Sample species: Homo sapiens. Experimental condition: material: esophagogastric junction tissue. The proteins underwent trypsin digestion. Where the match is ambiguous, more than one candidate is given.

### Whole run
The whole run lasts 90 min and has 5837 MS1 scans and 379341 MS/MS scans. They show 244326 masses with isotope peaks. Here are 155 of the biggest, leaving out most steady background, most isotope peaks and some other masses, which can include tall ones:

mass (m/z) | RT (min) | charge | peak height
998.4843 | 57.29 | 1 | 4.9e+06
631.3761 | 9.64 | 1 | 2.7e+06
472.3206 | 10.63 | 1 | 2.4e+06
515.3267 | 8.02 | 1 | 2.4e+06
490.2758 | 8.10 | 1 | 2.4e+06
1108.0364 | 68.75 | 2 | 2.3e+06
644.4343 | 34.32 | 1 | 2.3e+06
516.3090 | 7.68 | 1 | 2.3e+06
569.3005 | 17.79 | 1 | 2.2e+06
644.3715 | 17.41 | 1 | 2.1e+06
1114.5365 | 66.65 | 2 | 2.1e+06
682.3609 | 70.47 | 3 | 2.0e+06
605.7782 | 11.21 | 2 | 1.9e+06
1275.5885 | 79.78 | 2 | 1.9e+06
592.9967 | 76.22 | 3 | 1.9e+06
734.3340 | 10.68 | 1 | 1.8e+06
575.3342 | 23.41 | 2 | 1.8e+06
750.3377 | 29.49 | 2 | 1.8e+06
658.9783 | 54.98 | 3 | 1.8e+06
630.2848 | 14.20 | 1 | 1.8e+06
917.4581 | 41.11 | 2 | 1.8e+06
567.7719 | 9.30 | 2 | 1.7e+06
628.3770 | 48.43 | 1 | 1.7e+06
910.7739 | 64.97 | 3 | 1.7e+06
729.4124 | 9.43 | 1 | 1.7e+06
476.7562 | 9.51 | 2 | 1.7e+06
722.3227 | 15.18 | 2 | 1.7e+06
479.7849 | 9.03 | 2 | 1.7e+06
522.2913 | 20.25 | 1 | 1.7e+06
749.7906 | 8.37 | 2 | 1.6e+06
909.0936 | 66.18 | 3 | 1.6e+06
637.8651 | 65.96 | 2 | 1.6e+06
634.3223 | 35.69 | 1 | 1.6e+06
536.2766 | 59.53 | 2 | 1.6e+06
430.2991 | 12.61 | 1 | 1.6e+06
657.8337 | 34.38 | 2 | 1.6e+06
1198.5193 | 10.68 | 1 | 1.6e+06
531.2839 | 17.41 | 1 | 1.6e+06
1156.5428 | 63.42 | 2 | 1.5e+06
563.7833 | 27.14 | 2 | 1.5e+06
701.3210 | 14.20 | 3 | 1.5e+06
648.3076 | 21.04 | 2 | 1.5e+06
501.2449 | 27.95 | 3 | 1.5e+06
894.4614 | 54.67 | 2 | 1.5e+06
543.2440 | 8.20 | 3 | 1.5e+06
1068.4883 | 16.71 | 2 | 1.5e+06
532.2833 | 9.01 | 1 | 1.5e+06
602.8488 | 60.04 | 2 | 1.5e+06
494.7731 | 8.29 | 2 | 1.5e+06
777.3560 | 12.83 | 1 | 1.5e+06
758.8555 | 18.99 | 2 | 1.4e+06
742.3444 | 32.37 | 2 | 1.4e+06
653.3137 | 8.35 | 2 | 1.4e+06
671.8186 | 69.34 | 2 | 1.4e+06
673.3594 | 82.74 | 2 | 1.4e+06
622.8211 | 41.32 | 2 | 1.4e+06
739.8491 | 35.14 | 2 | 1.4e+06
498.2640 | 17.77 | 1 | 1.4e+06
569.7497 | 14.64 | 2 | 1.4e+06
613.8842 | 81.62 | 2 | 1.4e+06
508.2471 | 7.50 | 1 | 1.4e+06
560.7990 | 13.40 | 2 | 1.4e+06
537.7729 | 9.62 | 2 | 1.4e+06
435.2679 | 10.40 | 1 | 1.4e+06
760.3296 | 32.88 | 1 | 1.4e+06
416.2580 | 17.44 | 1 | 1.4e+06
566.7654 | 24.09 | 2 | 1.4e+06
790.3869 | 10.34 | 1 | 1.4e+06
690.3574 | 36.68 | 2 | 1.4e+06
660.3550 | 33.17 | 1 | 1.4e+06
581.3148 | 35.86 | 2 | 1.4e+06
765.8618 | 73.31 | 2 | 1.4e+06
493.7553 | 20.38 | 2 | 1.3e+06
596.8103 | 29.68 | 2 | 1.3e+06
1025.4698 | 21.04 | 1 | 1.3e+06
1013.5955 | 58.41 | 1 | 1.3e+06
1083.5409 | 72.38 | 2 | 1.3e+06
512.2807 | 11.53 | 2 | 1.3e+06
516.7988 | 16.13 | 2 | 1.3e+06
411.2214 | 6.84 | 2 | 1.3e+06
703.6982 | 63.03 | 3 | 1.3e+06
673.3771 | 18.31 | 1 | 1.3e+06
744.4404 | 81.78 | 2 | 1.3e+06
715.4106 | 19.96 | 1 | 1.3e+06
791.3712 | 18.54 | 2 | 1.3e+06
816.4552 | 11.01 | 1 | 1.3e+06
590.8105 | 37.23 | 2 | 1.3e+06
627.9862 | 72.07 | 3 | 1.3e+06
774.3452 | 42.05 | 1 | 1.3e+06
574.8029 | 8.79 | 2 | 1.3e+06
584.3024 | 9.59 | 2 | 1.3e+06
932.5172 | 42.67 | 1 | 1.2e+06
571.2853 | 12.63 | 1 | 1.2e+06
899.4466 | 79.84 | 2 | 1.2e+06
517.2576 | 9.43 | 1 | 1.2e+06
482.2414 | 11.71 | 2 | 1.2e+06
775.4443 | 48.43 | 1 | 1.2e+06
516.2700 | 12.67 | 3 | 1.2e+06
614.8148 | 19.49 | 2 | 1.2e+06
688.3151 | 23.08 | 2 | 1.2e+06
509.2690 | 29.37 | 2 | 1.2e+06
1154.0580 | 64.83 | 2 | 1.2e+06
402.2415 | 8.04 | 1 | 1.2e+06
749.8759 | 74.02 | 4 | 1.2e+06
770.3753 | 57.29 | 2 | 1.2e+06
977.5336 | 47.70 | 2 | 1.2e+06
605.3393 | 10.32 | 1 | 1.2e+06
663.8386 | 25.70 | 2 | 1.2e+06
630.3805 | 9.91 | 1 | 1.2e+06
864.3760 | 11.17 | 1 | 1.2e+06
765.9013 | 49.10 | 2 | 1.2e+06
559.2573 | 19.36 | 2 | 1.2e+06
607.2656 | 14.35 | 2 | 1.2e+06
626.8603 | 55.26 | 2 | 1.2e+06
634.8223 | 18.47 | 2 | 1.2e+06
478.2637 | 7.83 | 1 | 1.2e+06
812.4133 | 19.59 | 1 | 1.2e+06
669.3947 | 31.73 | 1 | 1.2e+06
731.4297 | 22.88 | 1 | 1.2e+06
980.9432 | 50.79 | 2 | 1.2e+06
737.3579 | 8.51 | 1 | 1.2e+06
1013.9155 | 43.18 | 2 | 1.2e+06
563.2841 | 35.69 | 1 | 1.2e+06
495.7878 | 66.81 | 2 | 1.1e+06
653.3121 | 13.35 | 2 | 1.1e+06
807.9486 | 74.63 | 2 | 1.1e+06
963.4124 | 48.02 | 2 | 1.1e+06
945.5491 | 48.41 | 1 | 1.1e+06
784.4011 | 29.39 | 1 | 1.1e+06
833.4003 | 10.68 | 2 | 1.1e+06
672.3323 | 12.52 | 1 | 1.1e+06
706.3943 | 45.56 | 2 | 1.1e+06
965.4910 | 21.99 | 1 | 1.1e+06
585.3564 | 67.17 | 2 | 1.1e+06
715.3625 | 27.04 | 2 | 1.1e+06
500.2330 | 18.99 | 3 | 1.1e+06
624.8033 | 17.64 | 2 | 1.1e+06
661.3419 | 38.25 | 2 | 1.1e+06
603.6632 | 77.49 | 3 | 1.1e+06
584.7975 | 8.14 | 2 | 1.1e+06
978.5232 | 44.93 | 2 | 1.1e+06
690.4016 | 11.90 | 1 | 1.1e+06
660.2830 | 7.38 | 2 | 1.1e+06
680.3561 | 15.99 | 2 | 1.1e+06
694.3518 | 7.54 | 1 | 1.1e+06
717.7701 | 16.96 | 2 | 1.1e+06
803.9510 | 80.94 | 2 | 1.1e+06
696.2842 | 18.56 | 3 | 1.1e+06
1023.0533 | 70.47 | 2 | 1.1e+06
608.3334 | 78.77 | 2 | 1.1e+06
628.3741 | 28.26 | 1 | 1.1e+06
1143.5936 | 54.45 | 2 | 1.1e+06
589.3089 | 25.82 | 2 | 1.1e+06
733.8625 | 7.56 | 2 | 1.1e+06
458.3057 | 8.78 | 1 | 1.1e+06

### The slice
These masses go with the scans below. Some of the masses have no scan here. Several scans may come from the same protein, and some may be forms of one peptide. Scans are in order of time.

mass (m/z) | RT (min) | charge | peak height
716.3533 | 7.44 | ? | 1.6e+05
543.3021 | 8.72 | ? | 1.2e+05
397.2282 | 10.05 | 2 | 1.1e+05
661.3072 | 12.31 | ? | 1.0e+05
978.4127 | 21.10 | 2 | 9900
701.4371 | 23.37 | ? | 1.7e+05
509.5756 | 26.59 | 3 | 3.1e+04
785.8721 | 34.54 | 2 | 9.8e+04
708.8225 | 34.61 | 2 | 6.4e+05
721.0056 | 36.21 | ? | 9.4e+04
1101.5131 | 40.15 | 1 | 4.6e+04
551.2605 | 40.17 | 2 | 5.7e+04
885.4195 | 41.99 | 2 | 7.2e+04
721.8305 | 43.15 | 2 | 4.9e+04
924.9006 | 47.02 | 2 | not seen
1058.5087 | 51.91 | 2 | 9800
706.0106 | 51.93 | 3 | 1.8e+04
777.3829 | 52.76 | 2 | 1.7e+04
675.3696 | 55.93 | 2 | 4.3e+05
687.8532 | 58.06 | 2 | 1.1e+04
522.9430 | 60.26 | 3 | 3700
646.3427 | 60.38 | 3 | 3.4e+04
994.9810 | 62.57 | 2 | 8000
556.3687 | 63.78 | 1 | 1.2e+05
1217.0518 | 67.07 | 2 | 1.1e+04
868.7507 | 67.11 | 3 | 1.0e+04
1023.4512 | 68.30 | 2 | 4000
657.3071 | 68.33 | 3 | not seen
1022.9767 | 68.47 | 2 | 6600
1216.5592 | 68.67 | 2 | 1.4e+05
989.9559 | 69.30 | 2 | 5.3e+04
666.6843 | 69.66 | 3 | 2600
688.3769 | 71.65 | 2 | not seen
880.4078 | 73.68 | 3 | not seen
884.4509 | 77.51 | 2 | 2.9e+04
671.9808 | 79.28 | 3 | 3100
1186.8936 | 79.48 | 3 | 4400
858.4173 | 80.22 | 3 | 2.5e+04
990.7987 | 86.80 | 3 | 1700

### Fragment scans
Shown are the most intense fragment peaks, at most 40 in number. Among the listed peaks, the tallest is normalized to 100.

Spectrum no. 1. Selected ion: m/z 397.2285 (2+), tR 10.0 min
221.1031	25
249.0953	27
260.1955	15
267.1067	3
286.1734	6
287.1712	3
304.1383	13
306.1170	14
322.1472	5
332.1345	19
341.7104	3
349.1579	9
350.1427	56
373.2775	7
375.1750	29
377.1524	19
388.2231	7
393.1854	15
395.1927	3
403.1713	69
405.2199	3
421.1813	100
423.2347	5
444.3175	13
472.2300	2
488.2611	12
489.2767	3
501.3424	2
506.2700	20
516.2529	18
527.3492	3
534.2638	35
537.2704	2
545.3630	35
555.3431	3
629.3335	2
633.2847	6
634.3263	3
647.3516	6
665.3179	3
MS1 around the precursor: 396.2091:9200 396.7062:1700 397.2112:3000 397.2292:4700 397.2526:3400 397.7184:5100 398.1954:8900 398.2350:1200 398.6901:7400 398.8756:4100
Fragment assignments: 221.1031 -> a2+, 249.0953 -> b2+, 260.1955 -> y2+, 286.1734 -> internal TAL, 322.1472 -> a3+, 332.1345 -> b3-H2O+, 341.7104 -> y6++, 350.1427 -> b3+, 373.2775 -> y3+, 388.2231 -> prec-H2O++, 393.1854 -> a4+, 403.1713 -> b4-H2O+, 421.1813 -> b4+, 423.2347 -> internal HTAL, 444.3175 -> y4+, 506.2700 -> a5+, 516.2529 -> b5-H2O+, 527.3492 -> y5-H2O+, 534.2638 -> b5+, 545.3630 -> y5+, 629.3335 -> b6-H2O+, 647.3516 -> b6+
Candidates:
  E(-h2o)HTALLK, 85%
Source protein: Large ribosomal subunit protein eL33 (RPL35A, P18077)

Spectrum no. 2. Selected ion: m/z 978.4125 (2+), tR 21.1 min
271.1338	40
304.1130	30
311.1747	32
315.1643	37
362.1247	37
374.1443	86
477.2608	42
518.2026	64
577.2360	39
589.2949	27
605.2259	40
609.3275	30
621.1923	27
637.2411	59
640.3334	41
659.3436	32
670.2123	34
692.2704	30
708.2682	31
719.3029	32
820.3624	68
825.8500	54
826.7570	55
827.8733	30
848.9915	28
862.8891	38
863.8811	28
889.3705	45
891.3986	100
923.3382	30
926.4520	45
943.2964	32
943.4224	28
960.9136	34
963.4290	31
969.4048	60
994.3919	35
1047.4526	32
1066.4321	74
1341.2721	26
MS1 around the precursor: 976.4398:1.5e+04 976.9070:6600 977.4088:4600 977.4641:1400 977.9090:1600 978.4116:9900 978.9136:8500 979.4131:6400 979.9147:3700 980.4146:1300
Fragment assignments: 374.1443 -> b4+, 518.2026 -> b6+, 577.2360 -> a7+, 605.2259 -> b7+, 692.2704 -> b8+, 820.3624 -> y7+, 862.8891 -> y19++, 891.3986 -> y8+, 923.3382 -> b11+, 969.4048 -> prec-H2O++, 994.3919 -> b12+
Candidates:
  C(cam)AAAGSSSSGSAAAALDADC(cam)R, 90%
Source protein: Lysophosphatidylserine lipase ABHD12 (ABHD12, Q8N2K0)

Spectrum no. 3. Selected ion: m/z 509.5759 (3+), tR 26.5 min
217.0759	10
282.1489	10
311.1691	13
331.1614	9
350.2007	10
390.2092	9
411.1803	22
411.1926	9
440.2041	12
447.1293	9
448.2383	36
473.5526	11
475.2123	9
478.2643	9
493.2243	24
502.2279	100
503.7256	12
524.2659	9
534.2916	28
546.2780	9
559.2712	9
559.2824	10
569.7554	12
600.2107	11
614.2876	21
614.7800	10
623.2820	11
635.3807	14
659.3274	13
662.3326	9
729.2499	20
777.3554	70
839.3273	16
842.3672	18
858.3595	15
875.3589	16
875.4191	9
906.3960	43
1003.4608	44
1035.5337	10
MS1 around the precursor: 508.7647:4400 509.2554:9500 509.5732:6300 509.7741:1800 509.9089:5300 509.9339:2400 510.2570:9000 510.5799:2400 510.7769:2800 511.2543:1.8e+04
Fragment assignments: 282.1489 -> b3-H2O+, 411.1926 -> b4+, 493.2243 -> y8-H2O++, 502.2279 -> y8++, 524.2659 -> b5+, 600.2107 -> internal PEDEE, 614.2876 -> y10++, 662.3326 -> y5+, 729.2499 -> internal PEDEEE, 777.3554 -> y6+, 906.3960 -> y7+, 1003.4608 -> y8+
Candidates:
  EGLE(-h2o)LPEDEEEKK, 75%
  E(-h2o)GLELPEDEEEKK, 10%
Source protein: Heat shock protein HSP 90-beta (HSP90AB1, P08238) (or a close relative)

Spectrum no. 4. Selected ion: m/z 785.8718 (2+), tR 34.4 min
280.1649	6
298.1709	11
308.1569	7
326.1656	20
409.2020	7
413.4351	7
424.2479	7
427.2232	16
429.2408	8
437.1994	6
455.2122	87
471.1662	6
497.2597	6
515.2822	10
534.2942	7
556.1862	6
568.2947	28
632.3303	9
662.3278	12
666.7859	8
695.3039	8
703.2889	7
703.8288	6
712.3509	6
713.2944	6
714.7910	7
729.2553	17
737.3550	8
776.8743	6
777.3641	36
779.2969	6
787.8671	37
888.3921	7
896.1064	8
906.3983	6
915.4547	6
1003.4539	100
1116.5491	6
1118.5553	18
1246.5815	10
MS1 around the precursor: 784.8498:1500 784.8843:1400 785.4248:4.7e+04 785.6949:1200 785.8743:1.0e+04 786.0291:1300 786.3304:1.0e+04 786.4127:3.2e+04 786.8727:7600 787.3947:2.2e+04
Fragment assignments: 298.1709 -> a3+, 308.1569 -> b3-H2O+, 326.1656 -> b3+, 437.1994 -> b4-H2O+, 455.2122 -> b4+, 515.2822 -> y4-H2O+, 568.2947 -> b5+, 662.3278 -> y5+, 703.8288 -> b12-H2O++, 729.2553 -> internal PEDEEE, 776.8743 -> prec-H2O++, 777.3641 -> y6+, 888.3921 -> y7-H2O+, 906.3983 -> y7+, 1003.4539 -> y8+, 1116.5491 -> y9+
Candidates:
  (+26)-EGLELPEDEEEKK, 85%
Source protein: Heat shock protein HSP 90-beta (HSP90AB1, P08238) (or a close relative)

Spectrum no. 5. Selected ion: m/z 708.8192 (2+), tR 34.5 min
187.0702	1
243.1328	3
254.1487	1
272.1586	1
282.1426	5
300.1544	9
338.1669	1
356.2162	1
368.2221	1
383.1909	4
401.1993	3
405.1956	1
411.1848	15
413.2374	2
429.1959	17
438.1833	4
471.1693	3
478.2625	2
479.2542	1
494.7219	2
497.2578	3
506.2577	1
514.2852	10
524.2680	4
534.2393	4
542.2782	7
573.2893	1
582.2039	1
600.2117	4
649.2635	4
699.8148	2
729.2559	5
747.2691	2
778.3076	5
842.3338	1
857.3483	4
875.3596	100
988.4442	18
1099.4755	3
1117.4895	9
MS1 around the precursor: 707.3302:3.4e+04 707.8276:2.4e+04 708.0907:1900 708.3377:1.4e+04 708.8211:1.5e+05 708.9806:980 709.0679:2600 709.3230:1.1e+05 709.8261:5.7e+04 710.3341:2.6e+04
Fragment assignments: 187.0702 -> b2+, 243.1328 -> internal LE, 272.1586 -> a3+, 282.1426 -> b3-H2O+, 300.1544 -> b3+, 356.2162 -> internal LEL, 401.1993 -> a4+, 405.1956 -> y3+, 411.1848 -> b4-H2O+, 413.2374 -> internal GLEL, 429.1959 -> b4+, 438.1833 -> y7++, 471.1693 -> internal PEDE, 494.7219 -> y8++, 514.2852 -> a5+, 524.2680 -> b5-H2O+, 534.2393 -> y4+, 542.2782 -> b5+, 600.2117 -> internal PEDEE, 649.2635 -> y5+, 699.8148 -> prec-H2O++, 729.2559 -> internal PEDEEE, 778.3076 -> y6+, 857.3483 -> y7-H2O+, 875.3596 -> y7+, 988.4442 -> y8+, 1099.4755 -> y9-H2O+, 1117.4895 -> y9+
Candidates:
  EGLELPEDEEEK, 99%
Source protein: Heat shock protein HSP 90-beta (HSP90AB1, P08238) (or a close relative)

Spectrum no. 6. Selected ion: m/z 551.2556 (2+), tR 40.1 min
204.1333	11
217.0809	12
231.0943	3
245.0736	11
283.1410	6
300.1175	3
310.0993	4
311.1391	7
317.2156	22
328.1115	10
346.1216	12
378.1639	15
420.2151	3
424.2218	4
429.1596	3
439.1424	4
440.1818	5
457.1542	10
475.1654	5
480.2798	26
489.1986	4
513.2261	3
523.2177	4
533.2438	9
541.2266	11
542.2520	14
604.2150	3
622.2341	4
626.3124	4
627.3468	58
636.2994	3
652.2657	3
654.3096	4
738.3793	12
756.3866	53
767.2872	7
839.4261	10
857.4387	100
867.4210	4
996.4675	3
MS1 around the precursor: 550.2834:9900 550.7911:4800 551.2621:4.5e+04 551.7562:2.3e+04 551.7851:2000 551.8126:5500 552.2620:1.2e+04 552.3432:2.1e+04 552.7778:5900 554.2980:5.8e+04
Fragment assignments: 204.1333 -> y2+, 217.0809 -> a2+, 231.0943 -> internal ET, 245.0736 -> b2+, 283.1410 -> internal FY-CO, 311.1391 -> internal FY, 317.2156 -> y3+, 328.1115 -> b3-H2O+, 346.1216 -> b3+, 378.1639 -> internal TEF, 420.2151 -> y7-H2O++, 424.2218 -> internal FYL, 440.1818 -> internal EFY, 457.1542 -> b4-H2O+, 475.1654 -> b4+, 480.2798 -> y4+, 541.2266 -> internal TEFY, 542.2520 -> prec-H2O++, 604.2150 -> b5-H2O+, 622.2341 -> b5+, 627.3468 -> y5+, 738.3793 -> y6-H2O+, 756.3866 -> y6+, 767.2872 -> b6-H2O+, 839.4261 -> y7-H2O+, 857.4387 -> y7+
Candidates:
  DETEFYLGK, 99%
Source protein: Large ribosomal subunit protein eL33 (RPL35A, P18077)

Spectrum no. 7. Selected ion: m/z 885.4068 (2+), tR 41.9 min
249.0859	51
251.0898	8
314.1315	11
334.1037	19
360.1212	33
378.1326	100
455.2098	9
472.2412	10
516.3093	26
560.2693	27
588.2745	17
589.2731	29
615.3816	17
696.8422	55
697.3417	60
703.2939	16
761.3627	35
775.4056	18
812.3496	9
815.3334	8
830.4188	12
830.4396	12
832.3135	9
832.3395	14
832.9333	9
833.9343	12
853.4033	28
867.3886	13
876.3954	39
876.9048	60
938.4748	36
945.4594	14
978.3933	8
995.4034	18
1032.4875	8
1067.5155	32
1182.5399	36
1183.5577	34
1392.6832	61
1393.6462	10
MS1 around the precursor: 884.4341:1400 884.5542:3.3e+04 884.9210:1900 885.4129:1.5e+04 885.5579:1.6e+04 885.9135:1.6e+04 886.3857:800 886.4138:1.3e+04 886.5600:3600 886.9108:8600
Fragment assignments: 249.0859 -> b2+, 314.1315 -> b3-CH4SO+, 360.1212 -> b3-H2O+, 378.1326 -> b3+, 455.2098 -> internal EPID, 516.3093 -> y4+, 560.2693 -> a5+, 588.2745 -> b5+, 615.3816 -> y5+, 696.8422 -> y11++, 697.3417 -> y11++ iso1, 703.2939 -> b6+, 761.3627 -> y12++, 775.4056 -> y6+, 832.3395 -> b7+, 853.4033 -> prec-CH4SO++, 876.3954 -> prec-H2O++, 876.9048 -> prec-NH3++, 938.4748 -> y7+, 995.4034 -> b8+, 1067.5155 -> y8+, 1182.5399 -> y9+, 1392.6832 -> y11+
Candidates:
  M(ox)TEPIDEYC(cam)VQQLK, 99%
Source protein: Heat shock protein HSP 90-beta (HSP90AB1, P08238) (or a close relative)

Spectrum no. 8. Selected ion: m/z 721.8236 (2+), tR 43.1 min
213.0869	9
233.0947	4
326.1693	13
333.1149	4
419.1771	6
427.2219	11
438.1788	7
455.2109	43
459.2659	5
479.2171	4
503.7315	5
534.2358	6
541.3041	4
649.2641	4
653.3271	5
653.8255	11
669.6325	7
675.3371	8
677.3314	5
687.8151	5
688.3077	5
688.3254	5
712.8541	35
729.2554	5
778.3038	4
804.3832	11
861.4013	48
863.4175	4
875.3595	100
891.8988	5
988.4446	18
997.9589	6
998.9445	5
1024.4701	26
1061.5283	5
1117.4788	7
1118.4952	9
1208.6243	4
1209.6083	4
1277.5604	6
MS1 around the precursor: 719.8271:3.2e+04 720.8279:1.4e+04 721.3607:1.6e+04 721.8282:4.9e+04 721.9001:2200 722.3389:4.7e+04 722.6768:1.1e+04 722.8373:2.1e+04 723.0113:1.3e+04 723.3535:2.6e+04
Compared with scan 5, the neutral mass is about 26.01 Da heavier. The peaks in common include scan 5's y4+, y5+, y6+, y7+, y7++, y8+ and y9+. Shifted by that mass: that scan's b3+ to 326.1693, b4+ to 455.2109.
Fragment assignments: 213.0869 -> b2+, 326.1693 -> b3+, 438.1788 -> y7++, 455.2109 -> b4+, 534.2358 -> y4+, 649.2641 -> y5+, 729.2554 -> internal PEDEEE, 778.3038 -> y6+, 875.3595 -> y7+, 988.4446 -> y8+, 1117.4788 -> y9+
Candidates:
  (+26)-EGLELPEDEEEK, 90%
Source protein: Heat shock protein HSP 90-beta (HSP90AB1, P08238) (or a close relative)

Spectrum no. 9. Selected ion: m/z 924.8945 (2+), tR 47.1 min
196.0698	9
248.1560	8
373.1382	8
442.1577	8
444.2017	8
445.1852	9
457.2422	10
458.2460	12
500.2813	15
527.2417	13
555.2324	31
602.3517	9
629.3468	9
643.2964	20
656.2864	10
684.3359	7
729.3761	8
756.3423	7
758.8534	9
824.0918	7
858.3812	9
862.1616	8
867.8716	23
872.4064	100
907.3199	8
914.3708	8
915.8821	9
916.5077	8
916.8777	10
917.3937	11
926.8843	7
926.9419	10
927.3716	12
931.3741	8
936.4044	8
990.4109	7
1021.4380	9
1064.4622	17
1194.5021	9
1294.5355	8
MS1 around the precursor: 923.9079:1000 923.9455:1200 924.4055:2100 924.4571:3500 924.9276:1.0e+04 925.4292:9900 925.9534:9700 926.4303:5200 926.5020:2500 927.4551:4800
Fragment assignments: 442.1577 -> b4+, 457.2422 -> y3+, 527.2417 -> a5+, 555.2324 -> b5+, 643.2964 -> y5+, 656.2864 -> b6+, 867.8716 -> y14++, 914.3708 -> b8+, 915.8821 -> prec-H2O++, 917.3937 -> y7-H2O+, 1064.4622 -> y8+, 1294.5355 -> y10+
Candidates:
  NPDDITQ(deam)EEYGEFYK, 98%
Source protein: Heat shock protein HSP 90-beta (HSP90AB1, P08238)

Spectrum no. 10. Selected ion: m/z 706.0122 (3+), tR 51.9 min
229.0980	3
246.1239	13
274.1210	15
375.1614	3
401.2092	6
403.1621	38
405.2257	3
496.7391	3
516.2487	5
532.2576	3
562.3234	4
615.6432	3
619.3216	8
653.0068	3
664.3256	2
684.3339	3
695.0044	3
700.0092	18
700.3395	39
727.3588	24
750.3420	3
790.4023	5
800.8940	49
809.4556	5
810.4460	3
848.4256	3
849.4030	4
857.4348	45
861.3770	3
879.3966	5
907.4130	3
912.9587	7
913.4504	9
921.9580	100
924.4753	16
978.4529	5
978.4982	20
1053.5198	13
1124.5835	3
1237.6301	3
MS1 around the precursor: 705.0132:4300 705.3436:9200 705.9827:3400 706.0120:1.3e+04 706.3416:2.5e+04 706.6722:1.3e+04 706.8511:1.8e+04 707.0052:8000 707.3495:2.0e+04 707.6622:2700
Fragment assignments: 246.1239 -> a2+, 274.1210 -> b2+, 403.1621 -> b3+, 405.2257 -> y6++, 516.2487 -> b4+, 619.3216 -> y10++, 664.3256 -> y5-NH3+, 700.0092 -> prec-H2O+++, 700.3395 -> prec-NH3+++, 727.3588 -> y12++, 750.3420 -> b6+, 800.8940 -> y13++, 809.4556 -> y6+, 848.4256 -> y14-H2O++, 857.4348 -> y14++, 861.3770 -> b7-H2O+, 879.3966 -> b7+, 912.9587 -> y15-H2O++, 913.4504 -> y15-NH3++, 921.9580 -> y15++, 924.4753 -> y7+, 978.4982 -> y16++, 1053.5198 -> y8+, 1237.6301 -> y10+
Candidates:
  C(cam)LELFSELAEDKENYKK, 99%
Source protein: Heat shock protein HSP 90-beta (HSP90AB1, P08238)

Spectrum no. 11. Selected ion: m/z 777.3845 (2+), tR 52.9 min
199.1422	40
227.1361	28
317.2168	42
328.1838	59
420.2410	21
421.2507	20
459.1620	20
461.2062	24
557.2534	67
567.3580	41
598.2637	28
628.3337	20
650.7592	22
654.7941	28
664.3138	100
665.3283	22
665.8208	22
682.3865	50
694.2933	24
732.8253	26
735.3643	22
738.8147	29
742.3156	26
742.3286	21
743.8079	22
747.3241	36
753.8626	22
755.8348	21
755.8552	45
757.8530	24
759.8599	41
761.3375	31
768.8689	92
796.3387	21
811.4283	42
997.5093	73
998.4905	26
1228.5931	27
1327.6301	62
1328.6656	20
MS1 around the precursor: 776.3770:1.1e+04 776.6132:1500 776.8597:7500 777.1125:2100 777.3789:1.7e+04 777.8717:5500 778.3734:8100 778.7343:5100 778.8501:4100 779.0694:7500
Fragment assignments: 199.1422 -> a2+, 227.1361 -> b2+, 317.2168 -> y3+, 328.1838 -> b3+, 421.2507 -> internal HLAV, 557.2534 -> b5+, 567.3580 -> y5+, 654.7941 -> b11++, 664.3138 -> y11++, 682.3865 -> y6+, 768.8689 -> prec-NH3++, 811.4283 -> y7+, 997.5093 -> y8+, 1327.6301 -> y11+
Candidates:
  (+26)-SLTNDWEDHLAVK, 80%
Source protein: Heat shock protein HSP 90-beta (HSP90AB1, P08238) (or a close relative), if the peptide is right

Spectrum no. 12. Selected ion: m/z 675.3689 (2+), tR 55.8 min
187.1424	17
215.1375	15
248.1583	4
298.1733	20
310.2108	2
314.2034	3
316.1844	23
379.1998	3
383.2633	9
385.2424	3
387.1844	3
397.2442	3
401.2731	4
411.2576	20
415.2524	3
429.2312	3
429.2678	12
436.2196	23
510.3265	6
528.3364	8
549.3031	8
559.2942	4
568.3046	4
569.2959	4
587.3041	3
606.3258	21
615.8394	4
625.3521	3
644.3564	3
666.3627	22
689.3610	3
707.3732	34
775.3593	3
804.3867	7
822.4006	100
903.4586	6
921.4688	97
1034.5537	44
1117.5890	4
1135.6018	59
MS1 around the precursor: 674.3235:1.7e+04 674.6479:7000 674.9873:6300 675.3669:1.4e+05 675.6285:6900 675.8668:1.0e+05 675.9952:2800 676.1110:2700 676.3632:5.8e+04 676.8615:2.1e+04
Fragment assignments: 187.1424 -> a2+, 215.1375 -> b2+, 248.1583 -> y2+, 298.1733 -> b3-H2O+, 316.1844 -> b3+, 379.1998 -> y3+, 387.1844 -> internal DTGI, 401.2731 -> a4+, 411.2576 -> b4-H2O+, 429.2312 -> internal TIVD, 429.2678 -> b4+, 436.2196 -> y4+, 510.3265 -> b5-H2O+, 528.3364 -> b5+, 549.3031 -> y5+, 559.2942 -> y11-H2O++, 568.3046 -> y11++, 606.3258 -> y6+, 615.8394 -> y12-H2O++, 625.3521 -> b6-H2O+, 666.3627 -> prec-H2O++, 689.3610 -> y7-H2O+, 707.3732 -> y7+, 804.3867 -> y8-H2O+, 822.4006 -> y8+, 903.4586 -> y9-H2O+, 921.4688 -> y9+, 1034.5537 -> y10+, 1117.5890 -> y11-H2O+, 1135.6018 -> y11+
Candidates:
  TLTIVDTGIGMTK, 50%
  TLTLVDTGIGMTK, 50%
Source protein: Heat shock protein HSP 90-beta (HSP90AB1, P08238) (or a close relative)

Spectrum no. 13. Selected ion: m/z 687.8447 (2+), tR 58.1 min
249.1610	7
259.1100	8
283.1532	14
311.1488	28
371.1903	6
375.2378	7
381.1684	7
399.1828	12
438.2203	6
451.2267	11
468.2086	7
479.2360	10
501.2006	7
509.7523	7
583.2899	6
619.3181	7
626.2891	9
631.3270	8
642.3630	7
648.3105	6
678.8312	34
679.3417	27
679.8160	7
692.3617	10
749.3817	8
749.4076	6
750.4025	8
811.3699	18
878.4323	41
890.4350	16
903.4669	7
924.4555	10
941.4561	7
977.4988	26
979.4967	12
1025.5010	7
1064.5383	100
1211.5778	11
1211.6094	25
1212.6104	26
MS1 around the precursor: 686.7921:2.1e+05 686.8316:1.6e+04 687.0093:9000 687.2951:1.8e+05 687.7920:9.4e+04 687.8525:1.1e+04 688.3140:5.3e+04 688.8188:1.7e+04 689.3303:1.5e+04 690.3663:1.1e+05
Fragment assignments: 283.1532 -> a2+, 311.1488 -> b2+, 371.1903 -> internal QLE, 451.2267 -> y3+, 479.2360 -> b4-H2O+, 626.2891 -> b5+, 678.8312 -> prec-H2O++, 692.3617 -> y5+, 749.3817 -> y6+, 811.3699 -> b7+, 878.4323 -> y7+, 924.4555 -> b8+, 977.4988 -> y8+, 1064.5383 -> y9+, 1211.6094 -> y10+, 1212.6104 -> y10+ iso1
Candidates:
  (+26)-HFSVEGQLEFR, 80%
Source protein: Heat shock protein HSP 90-beta (HSP90AB1, P08238) (or a close relative), if the peptide is right

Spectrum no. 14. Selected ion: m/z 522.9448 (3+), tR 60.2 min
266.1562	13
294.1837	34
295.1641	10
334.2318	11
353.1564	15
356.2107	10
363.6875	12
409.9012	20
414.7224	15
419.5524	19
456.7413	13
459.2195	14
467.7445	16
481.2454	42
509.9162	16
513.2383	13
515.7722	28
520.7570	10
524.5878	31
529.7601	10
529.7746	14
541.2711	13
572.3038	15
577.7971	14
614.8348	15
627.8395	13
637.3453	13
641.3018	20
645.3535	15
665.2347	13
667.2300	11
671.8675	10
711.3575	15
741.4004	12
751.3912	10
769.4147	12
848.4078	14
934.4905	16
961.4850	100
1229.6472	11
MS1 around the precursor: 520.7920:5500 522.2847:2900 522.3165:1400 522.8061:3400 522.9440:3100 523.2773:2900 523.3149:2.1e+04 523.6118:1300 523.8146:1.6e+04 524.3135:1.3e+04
Fragment assignments: 266.1562 -> b2+, 295.1641 -> y2+, 353.1564 -> internal HSQ, 481.2454 -> b4+, 529.7746 -> b9++, 577.7971 -> b10-NH3++, 627.8395 -> b11-H2O++, 711.3575 -> y12-NH3++, 741.4004 -> b6+, 751.3912 -> y6-H2O+, 769.4147 -> y6+, 961.4850 -> b8+
Candidates:
  KHSQFIGYPITLY, 50%
  KHSQFLGYPITLY, 50%
Source protein: Heat shock protein HSP 90-beta (HSP90AB1, P08238) (or a close relative)

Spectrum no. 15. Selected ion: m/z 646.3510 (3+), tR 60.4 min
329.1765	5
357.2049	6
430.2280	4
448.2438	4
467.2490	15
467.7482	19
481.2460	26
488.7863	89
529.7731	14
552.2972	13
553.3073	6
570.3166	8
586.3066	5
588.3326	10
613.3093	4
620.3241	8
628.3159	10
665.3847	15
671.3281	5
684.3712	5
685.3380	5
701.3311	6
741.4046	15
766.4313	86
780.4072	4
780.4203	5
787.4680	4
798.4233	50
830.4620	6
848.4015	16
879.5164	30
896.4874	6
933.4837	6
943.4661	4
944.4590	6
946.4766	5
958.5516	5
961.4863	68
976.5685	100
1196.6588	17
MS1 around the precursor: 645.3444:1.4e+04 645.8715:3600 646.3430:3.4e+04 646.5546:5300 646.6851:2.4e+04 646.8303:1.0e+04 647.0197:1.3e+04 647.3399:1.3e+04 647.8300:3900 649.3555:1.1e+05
Fragment assignments: 481.2460 -> b4+, 488.7863 -> y8++, 529.7731 -> b9++, 552.2972 -> y4+, 570.3166 -> y9++, 586.3066 -> b10++, 628.3159 -> b5+, 665.3847 -> y5+, 684.3712 -> b12-H2O++, 741.4046 -> b6+, 766.4313 -> y6+, 780.4203 -> b7-H2O+, 798.4233 -> b7+, 879.5164 -> y7+, 943.4661 -> b8-H2O+, 944.4590 -> b8-NH3+, 958.5516 -> y8-H2O+, 961.4863 -> b8+, 976.5685 -> y8+, 1196.6588 -> y10+
Candidates:
  KHSQFIGYPITLYLEK, 50%
  KHSQFLGYPITLYLEK, 50%
Source protein: Heat shock protein HSP 90-beta (HSP90AB1, P08238) (or a close relative)

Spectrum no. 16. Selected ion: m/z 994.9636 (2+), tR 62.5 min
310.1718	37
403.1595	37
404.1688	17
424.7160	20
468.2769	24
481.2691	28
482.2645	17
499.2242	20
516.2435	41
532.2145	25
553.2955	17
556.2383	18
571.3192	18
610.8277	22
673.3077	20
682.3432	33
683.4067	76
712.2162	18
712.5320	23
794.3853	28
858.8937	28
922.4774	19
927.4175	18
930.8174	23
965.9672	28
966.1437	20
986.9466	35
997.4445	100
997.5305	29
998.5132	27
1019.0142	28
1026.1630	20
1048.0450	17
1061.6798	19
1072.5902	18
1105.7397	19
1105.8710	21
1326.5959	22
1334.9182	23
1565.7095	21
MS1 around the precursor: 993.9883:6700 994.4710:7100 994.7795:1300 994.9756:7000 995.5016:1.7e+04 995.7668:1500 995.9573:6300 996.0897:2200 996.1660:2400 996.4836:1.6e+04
Relative to scan 10, the neutral mass is about 127.10 Da lighter. Shared peaks include that scan's b3+ and b4+. Moved by the same mass: scan 10's y6+ to 682.3432 (y5+ here).
Fragment assignments: 310.1718 -> y2+, 403.1595 -> b3+, 499.2242 -> y8++, 516.2435 -> b4+, 682.3432 -> y5+, 997.4445 -> y8+, 1326.5959 -> y11+
Candidates:
  C(cam)LELFSELAEDKEN(deam)YK, 70%
Source protein: Heat shock protein HSP 90-beta (HSP90AB1, P08238), if the peptide is right

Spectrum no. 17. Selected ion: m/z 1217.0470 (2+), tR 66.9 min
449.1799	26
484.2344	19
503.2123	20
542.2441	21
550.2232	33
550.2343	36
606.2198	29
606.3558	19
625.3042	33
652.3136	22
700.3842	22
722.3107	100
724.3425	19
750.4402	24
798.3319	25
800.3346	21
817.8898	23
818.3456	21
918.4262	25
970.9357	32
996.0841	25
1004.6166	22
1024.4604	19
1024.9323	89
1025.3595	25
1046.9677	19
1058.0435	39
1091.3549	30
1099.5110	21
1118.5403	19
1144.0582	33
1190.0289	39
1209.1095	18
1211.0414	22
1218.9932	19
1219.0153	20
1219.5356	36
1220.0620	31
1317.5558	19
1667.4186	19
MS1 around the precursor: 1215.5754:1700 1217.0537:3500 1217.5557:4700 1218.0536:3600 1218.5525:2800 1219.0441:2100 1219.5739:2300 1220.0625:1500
Fragment assignments: 550.2343 -> y4+, 722.3107 -> y6+, 1099.5110 -> b10-H2O+
Candidates:
  LVSSPC(cam)C(cam)IVTSTYGWTAN(deam)MER, 35%
Source protein: Heat shock protein HSP 90-beta (HSP90AB1, P08238), if the peptide is right

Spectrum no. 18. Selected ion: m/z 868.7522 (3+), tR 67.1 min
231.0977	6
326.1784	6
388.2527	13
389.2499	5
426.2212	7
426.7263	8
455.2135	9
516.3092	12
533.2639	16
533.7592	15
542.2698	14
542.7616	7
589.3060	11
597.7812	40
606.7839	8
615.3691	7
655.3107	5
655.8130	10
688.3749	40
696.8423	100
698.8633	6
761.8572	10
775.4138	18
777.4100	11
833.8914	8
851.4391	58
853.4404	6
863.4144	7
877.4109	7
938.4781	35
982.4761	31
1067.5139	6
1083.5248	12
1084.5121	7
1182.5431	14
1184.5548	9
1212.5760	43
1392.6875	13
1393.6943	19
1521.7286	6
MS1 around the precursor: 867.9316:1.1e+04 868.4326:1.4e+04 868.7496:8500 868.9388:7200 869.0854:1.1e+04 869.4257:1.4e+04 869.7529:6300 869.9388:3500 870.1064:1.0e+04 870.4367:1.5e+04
Relative to scan 7, the neutral mass is about 834.44 Da heavier. Shared peaks include that scan's y4+, y6+, y7+, y8+, y9+, y11+ and y11++. Shifted by that mass: scan 7's b2+ to 1083.5248 (b9+ here), b3+ to 1212.5760 (b10+ here).
Fragment assignments: 231.0977 -> internal TE, 388.2527 -> y3+, 426.2212 -> b7++, 455.2135 -> internal EPID, 516.3092 -> y4+, 533.2639 -> b9-H2O++, 533.7592 -> b9-NH3++, 542.2698 -> b9++, 589.3060 -> b5+, 597.7812 -> b10-H2O++, 606.7839 -> b10++, 655.3107 -> b11++, 688.3749 -> b6+, 696.8423 -> y11++, 775.4138 -> y6+, 833.8914 -> b14++, 851.4391 -> b7+, 877.4109 -> y14++, 938.4781 -> y7+, 982.4761 -> b8+, 1067.5139 -> y8+, 1083.5248 -> b9+, 1182.5431 -> y9+, 1212.5760 -> b10+, 1392.6875 -> y11+, 1393.6943 -> y11+ iso1, 1521.7286 -> y12+
Candidates:
  RGFEVVYMTEPIDEYC(cam)VQQLK, 99%
Source protein: Heat shock protein HSP 90-beta (HSP90AB1, P08238)

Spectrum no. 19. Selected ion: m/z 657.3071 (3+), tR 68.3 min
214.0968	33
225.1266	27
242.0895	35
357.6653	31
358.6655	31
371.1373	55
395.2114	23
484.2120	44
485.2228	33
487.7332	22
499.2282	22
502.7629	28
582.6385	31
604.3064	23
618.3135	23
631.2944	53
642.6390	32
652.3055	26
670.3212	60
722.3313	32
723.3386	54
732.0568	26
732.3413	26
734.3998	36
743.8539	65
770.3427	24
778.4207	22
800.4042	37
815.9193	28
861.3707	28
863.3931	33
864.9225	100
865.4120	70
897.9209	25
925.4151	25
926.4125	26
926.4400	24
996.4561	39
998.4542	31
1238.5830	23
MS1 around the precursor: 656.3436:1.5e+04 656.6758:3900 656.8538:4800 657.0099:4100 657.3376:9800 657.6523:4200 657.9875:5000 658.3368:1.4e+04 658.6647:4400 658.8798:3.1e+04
Fragment assignments: 732.3413 -> b6+, 861.3707 -> b7+, 925.4151 -> y7+, 926.4125 -> y7+ iso1, 996.4561 -> y8+, 1238.5830 -> y10+
Candidates:
  C(cam)LELFS(-h2o)ELAEDKENYK, 25%
  C(cam)LE(-h2o)LFSELAEDKENYK, 10%
Source protein: Heat shock protein HSP 90-beta (HSP90AB1, P08238), if the peptide is right

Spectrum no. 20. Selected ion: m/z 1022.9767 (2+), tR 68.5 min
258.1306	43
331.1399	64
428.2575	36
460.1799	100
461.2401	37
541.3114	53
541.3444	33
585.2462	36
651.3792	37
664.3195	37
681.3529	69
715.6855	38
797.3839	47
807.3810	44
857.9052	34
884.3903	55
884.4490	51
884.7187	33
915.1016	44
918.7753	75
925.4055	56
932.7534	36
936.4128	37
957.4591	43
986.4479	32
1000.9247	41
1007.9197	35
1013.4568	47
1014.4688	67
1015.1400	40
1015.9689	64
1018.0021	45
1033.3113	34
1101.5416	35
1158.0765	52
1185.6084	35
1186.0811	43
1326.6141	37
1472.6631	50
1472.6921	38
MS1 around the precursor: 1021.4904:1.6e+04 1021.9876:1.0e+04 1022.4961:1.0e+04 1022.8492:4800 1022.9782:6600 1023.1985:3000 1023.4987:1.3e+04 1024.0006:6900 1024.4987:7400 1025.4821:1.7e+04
Fragment assignments: 331.1399 -> b2+, 460.1799 -> b3+, 664.3195 -> y5-NH3+, 681.3529 -> y5+, 807.3810 -> b6+, 857.9052 -> y14++, 925.4055 -> y7+, 936.4128 -> b7+, 1014.4688 -> prec-NH3++, 1472.6921 -> y12+
Candidates:
  (cam)-C(cam)LELFSELAEDKENYK, 35%
Source protein: Heat shock protein HSP 90-beta (HSP90AB1, P08238), if the peptide is right

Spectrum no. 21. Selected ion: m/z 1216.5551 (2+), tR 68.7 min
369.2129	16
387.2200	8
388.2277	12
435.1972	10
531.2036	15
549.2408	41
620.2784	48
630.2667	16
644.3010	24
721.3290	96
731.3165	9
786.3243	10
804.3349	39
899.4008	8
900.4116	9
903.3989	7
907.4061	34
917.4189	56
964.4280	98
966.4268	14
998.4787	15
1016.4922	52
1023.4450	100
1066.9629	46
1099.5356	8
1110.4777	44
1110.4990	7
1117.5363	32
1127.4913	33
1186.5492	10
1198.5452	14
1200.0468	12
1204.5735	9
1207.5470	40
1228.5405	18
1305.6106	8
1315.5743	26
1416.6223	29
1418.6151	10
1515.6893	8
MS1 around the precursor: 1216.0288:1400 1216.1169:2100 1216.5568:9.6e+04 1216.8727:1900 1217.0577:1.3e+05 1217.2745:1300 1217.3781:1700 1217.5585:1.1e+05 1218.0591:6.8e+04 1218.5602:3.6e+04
Fragment assignments: 369.2129 -> b4-H2O+, 387.2200 -> b4+, 435.1972 -> y3+, 531.2036 -> internal PC(cam)C(cam)I, 549.2408 -> y4+, 620.2784 -> y5+, 644.3010 -> b6+, 721.3290 -> y6+, 731.3165 -> internal PC(cam)C(cam)IVT, 786.3243 -> b7-H2O+, 804.3349 -> b7+, 899.4008 -> b8-H2O+, 900.4116 -> b8-H2O+ iso1, 907.4061 -> y7+, 917.4189 -> b8+, 964.4280 -> y8+, 998.4787 -> b9-H2O+, 1016.4922 -> b9+, 1023.4450 -> y17++, 1066.9629 -> y18++, 1099.5356 -> b10-H2O+, 1110.4777 -> y19++, 1117.5363 -> b10+, 1127.4913 -> y9+, 1186.5492 -> b11-H2O+, 1204.5735 -> b11+, 1207.5470 -> prec-H2O++, 1228.5405 -> y10+, 1305.6106 -> b12+, 1315.5743 -> y11+, 1416.6223 -> y12+, 1515.6893 -> y13+
Candidates:
  LVSSPC(cam)C(cam)IVTSTYGWTANMER, 99%
Source protein: Heat shock protein HSP 90-beta (HSP90AB1, P08238)

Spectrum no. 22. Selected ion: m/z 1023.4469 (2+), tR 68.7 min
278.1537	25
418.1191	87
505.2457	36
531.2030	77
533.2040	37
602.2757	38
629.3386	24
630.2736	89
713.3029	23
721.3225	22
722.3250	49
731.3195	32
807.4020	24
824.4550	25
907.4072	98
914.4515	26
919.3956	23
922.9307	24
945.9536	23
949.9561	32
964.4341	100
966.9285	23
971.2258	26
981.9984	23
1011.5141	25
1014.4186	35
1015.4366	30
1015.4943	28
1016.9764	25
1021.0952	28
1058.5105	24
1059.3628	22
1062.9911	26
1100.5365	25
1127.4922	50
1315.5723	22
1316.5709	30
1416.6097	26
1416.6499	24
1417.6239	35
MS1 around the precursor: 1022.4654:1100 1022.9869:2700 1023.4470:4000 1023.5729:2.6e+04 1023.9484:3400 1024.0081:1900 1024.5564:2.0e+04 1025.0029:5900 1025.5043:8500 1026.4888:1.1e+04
Against scan 21, the neutral mass is about 386.22 Da lighter. Shared peaks include scan 21's y6+, y7+, y8+, y9+, y11+ and y12+. Shifted by that mass: scan 21's b7+ to 418.1191 (b3+ here), b8+ to 531.2030 (b4+ here), b9+ to 630.2736 (b5+ here), b10+ to 731.3195 (b6+ here), b12+ to 919.3956 (b8+ here).
Fragment assignments: 418.1191 -> b3+, 531.2030 -> b4+, 602.2757 -> y5-H2O+, 630.2736 -> b5+, 713.3029 -> b6-H2O+, 721.3225 -> y6+, 731.3195 -> b6+, 907.4072 -> y7+, 919.3956 -> b8+, 964.4341 -> y8+, 1127.4922 -> y9+, 1315.5723 -> y11+, 1316.5709 -> y11+ iso1, 1416.6097 -> y12+, 1417.6239 -> y12+ iso1
Candidates:
  PC(cam)C(cam)IVTSTYGWTANMER, 99%
Source protein: Heat shock protein HSP 90-beta (HSP90AB1, P08238) (or a close relative)

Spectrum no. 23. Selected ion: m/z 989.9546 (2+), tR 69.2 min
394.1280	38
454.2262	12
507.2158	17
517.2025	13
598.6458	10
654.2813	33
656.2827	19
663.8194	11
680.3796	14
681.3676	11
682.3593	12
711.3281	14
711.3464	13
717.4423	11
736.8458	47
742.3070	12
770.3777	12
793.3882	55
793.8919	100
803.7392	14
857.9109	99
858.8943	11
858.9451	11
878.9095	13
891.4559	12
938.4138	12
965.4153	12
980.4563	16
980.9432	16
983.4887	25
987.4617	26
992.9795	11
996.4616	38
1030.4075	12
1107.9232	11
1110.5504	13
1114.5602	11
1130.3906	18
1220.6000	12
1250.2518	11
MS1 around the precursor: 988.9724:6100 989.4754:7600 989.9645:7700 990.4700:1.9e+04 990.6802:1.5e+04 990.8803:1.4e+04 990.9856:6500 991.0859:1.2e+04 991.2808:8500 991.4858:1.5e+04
Fragment assignments: 394.1280 -> b3+, 507.2158 -> b4+, 654.2813 -> b5+, 681.3676 -> y5+, 736.8458 -> y12++, 793.3882 -> y13++, 793.8919 -> y13++ iso1, 857.9109 -> y14++, 965.4153 -> b8-H2O+, 980.9432 -> prec-H2O++, 996.4616 -> y8+
Candidates:
  C(triox)LELFSELAEDKENYK, 40%
Source protein: Heat shock protein HSP 90-beta (HSP90AB1, P08238), if the peptide is right

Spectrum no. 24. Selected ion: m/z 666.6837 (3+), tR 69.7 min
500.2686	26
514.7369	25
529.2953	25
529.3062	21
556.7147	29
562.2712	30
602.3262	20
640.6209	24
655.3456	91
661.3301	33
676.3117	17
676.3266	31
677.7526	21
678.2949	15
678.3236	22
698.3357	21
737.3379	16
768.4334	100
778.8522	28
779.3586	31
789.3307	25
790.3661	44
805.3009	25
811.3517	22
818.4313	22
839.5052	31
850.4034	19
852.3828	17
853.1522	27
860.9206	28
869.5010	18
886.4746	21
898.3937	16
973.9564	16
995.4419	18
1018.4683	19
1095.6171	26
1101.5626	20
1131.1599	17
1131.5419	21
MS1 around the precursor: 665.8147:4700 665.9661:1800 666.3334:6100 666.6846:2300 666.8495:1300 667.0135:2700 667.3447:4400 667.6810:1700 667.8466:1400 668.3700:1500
Fragment assignments: 562.2712 -> y4+, 655.3456 -> b6+, 676.3266 -> y5+, 768.4334 -> b7+, 790.3661 -> y6+, 1018.4683 -> y8+, 1095.6171 -> b10+, 1131.5419 -> y9+
Candidates:
  RGELAQLVIDLNNQMQR, 99%
Source protein: Autophagy-related protein 16-1 (ATG16L1, Q676U5)

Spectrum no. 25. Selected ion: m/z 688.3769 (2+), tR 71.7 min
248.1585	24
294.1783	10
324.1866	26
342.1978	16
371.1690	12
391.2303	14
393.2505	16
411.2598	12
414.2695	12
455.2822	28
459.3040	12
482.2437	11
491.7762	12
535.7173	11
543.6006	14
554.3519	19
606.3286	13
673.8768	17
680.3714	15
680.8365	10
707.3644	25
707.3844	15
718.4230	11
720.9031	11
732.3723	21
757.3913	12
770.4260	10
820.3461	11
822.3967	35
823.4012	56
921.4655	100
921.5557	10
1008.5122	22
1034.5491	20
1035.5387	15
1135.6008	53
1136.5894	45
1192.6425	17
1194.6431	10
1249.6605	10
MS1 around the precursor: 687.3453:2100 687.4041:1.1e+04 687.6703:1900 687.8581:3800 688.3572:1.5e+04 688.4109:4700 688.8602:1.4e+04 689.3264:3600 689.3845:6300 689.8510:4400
Fragment assignments: 248.1585 -> y2+, 324.1866 -> b3-H2O+, 342.1978 -> b3+, 455.2822 -> b4+, 554.3519 -> b5+, 606.3286 -> y6+, 707.3644 -> y7+, 770.4260 -> b7+, 822.3967 -> y8+, 921.4655 -> y9+, 1034.5491 -> y10+, 1135.6008 -> y11+
Candidates:
  (+26)-TLTIVDTGIGMTK, 45%
  (+26)-TLTLVDTGIGMTK, 40%
Source protein: Heat shock protein HSP 90-beta (HSP90AB1, P08238) (or a close relative)

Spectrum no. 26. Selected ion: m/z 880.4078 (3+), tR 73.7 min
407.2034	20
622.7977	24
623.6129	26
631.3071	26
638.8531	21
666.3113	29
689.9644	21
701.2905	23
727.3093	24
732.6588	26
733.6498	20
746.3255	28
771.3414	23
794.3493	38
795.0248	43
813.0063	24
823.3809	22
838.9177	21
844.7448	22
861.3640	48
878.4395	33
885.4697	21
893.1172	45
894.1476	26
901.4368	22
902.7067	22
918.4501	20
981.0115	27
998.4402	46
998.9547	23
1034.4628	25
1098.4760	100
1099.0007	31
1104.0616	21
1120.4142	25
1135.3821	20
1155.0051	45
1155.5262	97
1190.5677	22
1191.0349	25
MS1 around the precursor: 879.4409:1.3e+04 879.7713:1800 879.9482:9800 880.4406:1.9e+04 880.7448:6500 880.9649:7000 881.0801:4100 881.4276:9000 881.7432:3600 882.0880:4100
Fragment assignments: 701.2905 -> b12++, 998.4402 -> b17++, 1098.4760 -> b19++, 1155.0051 -> b20++
Candidates:
  PEEVHHGEEEVETFAFQAEIAQL, 60%
Source protein: Heat shock protein HSP 90-beta (HSP90AB1, P08238) (or a close relative), if the peptide is right

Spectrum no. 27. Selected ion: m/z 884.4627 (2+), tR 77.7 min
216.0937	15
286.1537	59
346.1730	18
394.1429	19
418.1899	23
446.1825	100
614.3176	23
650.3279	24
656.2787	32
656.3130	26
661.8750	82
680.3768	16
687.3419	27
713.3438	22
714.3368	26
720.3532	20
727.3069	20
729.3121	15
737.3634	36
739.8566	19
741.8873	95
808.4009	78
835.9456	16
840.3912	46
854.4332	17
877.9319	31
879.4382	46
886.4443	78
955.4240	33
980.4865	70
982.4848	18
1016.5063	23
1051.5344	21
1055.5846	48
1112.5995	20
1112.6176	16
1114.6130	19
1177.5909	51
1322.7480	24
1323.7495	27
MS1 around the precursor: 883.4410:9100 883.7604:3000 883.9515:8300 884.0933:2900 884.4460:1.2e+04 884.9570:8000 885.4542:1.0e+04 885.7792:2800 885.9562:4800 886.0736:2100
Fragment assignments: 286.1537 -> b2+, 418.1899 -> a3+, 446.1825 -> b3+, 656.3130 -> b5+, 661.8750 -> y13++, 713.3438 -> b6+, 741.8873 -> y14++, 1055.5846 -> y10+, 1112.5995 -> y11+, 1322.7480 -> y13+, 1323.7495 -> y13+ iso1
Candidates:
  VWC(cam)PLGPQGLEGLVSR, 90%
Source protein: AP-5 complex subunit beta-1 (AP5B1, Q2VPB7)

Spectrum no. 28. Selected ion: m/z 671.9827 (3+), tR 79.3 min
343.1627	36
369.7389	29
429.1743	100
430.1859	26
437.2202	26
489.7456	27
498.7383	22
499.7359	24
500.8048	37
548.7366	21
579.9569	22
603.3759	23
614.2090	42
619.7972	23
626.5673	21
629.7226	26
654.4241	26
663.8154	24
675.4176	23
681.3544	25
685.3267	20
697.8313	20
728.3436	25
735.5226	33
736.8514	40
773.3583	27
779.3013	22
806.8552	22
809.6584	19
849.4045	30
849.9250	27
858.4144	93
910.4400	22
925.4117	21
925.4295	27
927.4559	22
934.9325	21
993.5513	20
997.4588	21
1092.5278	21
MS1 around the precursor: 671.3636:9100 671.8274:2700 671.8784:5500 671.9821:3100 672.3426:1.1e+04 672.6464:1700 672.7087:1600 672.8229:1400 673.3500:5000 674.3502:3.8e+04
Fragment assignments: 429.1743 -> b3+, 498.7383 -> y8++, 619.7972 -> y10++, 681.3544 -> y5+, 728.3436 -> y12-NH3++, 736.8514 -> y12++, 849.4045 -> y14-NH3++, 925.4117 -> b15-H2O++, 925.4295 -> y7+, 1092.5278 -> y9-NH3+
Candidates:
  (+26)-C(cam)LELFSELAEDKENYK, 35%
Source protein: Heat shock protein HSP 90-beta (HSP90AB1, P08238), if the peptide is right

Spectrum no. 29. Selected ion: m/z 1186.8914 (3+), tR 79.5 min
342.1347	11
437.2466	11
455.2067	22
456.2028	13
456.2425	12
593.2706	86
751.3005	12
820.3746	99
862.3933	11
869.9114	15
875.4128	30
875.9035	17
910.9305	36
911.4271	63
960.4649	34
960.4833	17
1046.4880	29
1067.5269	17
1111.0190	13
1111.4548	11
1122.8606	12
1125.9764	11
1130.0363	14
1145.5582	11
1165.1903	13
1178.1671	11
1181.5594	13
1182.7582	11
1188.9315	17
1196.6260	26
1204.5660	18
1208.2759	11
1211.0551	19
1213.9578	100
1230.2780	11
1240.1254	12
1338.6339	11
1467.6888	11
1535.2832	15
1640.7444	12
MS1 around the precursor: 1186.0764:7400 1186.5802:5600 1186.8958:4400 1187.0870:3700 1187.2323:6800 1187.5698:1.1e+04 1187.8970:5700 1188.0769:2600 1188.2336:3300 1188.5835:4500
Fragment assignments: no assignments
Candidates: unidentified

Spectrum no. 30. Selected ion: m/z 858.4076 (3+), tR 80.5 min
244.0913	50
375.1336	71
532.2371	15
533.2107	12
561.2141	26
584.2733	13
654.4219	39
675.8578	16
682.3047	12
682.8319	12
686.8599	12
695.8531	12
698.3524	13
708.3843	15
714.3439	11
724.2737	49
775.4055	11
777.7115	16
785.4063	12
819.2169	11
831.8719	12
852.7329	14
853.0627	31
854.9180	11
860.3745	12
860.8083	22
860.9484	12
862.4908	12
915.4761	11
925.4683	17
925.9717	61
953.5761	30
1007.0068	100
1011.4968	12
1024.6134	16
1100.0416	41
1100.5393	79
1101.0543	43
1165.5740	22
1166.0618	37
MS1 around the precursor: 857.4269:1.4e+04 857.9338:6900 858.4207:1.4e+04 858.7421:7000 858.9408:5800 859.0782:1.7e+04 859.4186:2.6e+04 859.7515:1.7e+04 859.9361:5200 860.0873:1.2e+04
Fragment assignments: 244.0913 -> b2+, 375.1336 -> b3+, 561.2141 -> b4+, 675.8578 -> y12++, 724.2737 -> b5+, 852.7329 -> prec-NH3+++, 853.0627 -> prec-NH3+++ iso1, 860.9484 -> y16++, 925.4683 -> y17++, 1007.0068 -> y18++, 1100.0416 -> y19++, 1100.5393 -> y19++ iso1, 1165.5740 -> y20++
Candidates:
  DQMWYEDALASSHPIILYLHGN, 90%
Source protein: Lysophosphatidylserine lipase ABHD12 (ABHD12, Q8N2K0)

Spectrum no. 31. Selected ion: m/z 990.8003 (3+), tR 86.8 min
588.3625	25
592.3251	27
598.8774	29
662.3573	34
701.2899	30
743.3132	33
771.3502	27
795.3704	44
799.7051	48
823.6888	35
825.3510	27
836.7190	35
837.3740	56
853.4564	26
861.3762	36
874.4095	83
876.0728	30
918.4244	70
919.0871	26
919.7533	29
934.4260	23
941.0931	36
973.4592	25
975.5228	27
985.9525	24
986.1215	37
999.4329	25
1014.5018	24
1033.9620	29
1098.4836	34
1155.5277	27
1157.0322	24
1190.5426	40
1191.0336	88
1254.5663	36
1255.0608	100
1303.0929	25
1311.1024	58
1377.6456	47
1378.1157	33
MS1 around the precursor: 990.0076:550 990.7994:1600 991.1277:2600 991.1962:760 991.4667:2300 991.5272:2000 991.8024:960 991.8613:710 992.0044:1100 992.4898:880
Fragment assignments: 662.3573 -> y6+, 701.2899 -> b12++, 825.3510 -> b14++, 934.4260 -> b16++, 975.5228 -> y9+, 1033.9620 -> b18++, 1098.4836 -> b19++, 1190.5426 -> b21++, 1254.5663 -> b22++, 1255.0608 -> b22++ iso1, 1311.1024 -> b23++
Candidates:
  PEEVHHGEEEVETFAFQAEIAQLMSL, 90%
Source protein: Heat shock protein HSP 90-beta (HSP90AB1, P08238)

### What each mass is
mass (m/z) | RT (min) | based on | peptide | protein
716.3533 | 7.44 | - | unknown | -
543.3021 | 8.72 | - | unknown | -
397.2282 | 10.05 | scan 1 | E(-h2o)HTALLK | RPL35A
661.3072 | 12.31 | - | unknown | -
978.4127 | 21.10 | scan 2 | C(cam)AAAGSSSSGSAAAALDADC(cam)R | ABHD12
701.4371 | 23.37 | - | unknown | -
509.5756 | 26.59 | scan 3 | EGLE(-h2o)LPEDEEEKK (site uncertain) | HSP90AB1 (or a close relative)
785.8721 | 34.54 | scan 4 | (+26)-EGLELPEDEEEKK | HSP90AB1 (or a close relative)
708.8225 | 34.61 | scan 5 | EGLELPEDEEEK | HSP90AB1 (or a close relative)
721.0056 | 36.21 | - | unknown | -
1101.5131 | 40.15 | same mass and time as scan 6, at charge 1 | DETEFYLGK | RPL35A
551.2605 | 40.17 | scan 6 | DETEFYLGK | RPL35A
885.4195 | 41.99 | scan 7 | M(ox)TEPIDEYC(cam)VQQLK | HSP90AB1 (or a close relative)
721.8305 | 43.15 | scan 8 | (+26)-EGLELPEDEEEK | HSP90AB1 (or a close relative)
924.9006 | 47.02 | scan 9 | NPDDITQ(deam)EEYGEFYK | HSP90AB1
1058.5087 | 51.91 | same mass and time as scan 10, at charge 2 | C(cam)LELFSELAEDKENYKK | HSP90AB1
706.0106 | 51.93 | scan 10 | C(cam)LELFSELAEDKENYKK | HSP90AB1
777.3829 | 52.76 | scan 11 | (+26)-SLTNDWEDHLAVK (uncertain) | HSP90AB1 (or a close relative), if the peptide is right
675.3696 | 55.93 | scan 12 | TLTIVDTGIGMTK (I or L uncertain) | HSP90AB1 (or a close relative)
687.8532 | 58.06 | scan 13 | (+26)-HFSVEGQLEFR (uncertain) | HSP90AB1 (or a close relative), if the peptide is right
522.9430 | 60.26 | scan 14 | KHSQFIGYPITLY (I or L uncertain) | HSP90AB1 (or a close relative)
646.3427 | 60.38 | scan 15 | KHSQFIGYPITLYLEK (I or L uncertain) | HSP90AB1 (or a close relative)
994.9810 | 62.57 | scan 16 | C(cam)LELFSELAEDKEN(deam)YK (uncertain) | HSP90AB1, if the peptide is right
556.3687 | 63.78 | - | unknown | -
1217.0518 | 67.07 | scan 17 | LVSSPC(cam)C(cam)IVTSTYGWTAN(deam)MER (only a guess) | HSP90AB1, if the peptide is right
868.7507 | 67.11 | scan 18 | RGFEVVYMTEPIDEYC(cam)VQQLK | HSP90AB1
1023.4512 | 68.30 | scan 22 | PC(cam)C(cam)IVTSTYGWTANMER | HSP90AB1 (or a close relative)
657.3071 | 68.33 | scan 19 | C(cam)LELFS(-h2o)ELAEDKENYK (only a guess) | HSP90AB1, if the peptide is right
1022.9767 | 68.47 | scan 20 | (cam)-C(cam)LELFSELAEDKENYK (only a guess) | HSP90AB1, if the peptide is right
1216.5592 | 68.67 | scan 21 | LVSSPC(cam)C(cam)IVTSTYGWTANMER | HSP90AB1
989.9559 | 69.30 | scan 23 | C(triox)LELFSELAEDKENYK (only a guess) | HSP90AB1, if the peptide is right
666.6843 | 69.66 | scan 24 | RGELAQLVIDLNNQMQR | ATG16L1
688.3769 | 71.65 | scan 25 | (+26)-TLTIVDTGIGMTK (I or L uncertain) | HSP90AB1 (or a close relative)
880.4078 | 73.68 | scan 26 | PEEVHHGEEEVETFAFQAEIAQL (uncertain) | HSP90AB1 (or a close relative), if the peptide is right
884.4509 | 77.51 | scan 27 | VWC(cam)PLGPQGLEGLVSR | AP5B1
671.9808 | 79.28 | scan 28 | (+26)-C(cam)LELFSELAEDKENYK (only a guess) | HSP90AB1, if the peptide is right
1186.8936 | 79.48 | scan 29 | unknown | -
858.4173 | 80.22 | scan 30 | DQMWYEDALASSHPIILYLHGN | ABHD12
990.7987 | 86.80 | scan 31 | PEEVHHGEEEVETFAFQAEIAQLMSL | HSP90AB1

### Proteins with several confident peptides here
- Scans 1 and 6: 2 peptides of Large ribosomal subunit protein eL33 (RPL35A, P18077). These scans cover residues 23-29 and 37-45 of its 110 residues.
- Scans 2 and 30: 2 peptides of Lysophosphatidylserine lipase ABHD12 (ABHD12, Q8N2K0). These scans cover residues 15-35 and 156-177 of its 398 residues.
- Scans 3, 4, 5, 7, 8, 9, 10, 12, 14, 15, 18, 21, 22, 25 and 31: 12 peptides of Heat shock protein HSP 90-beta (HSP90AB1, P08238). These scans cover residues 2-27, 83-95, 204-219, 292-306, 412-428, 506-526, 539-551 and 584-604 of its 724 residues. 7 of the peptides could also come from a close relative. Scans 11, 13, 16, 17, 19, 20, 23, 26 and 28 may belong here too.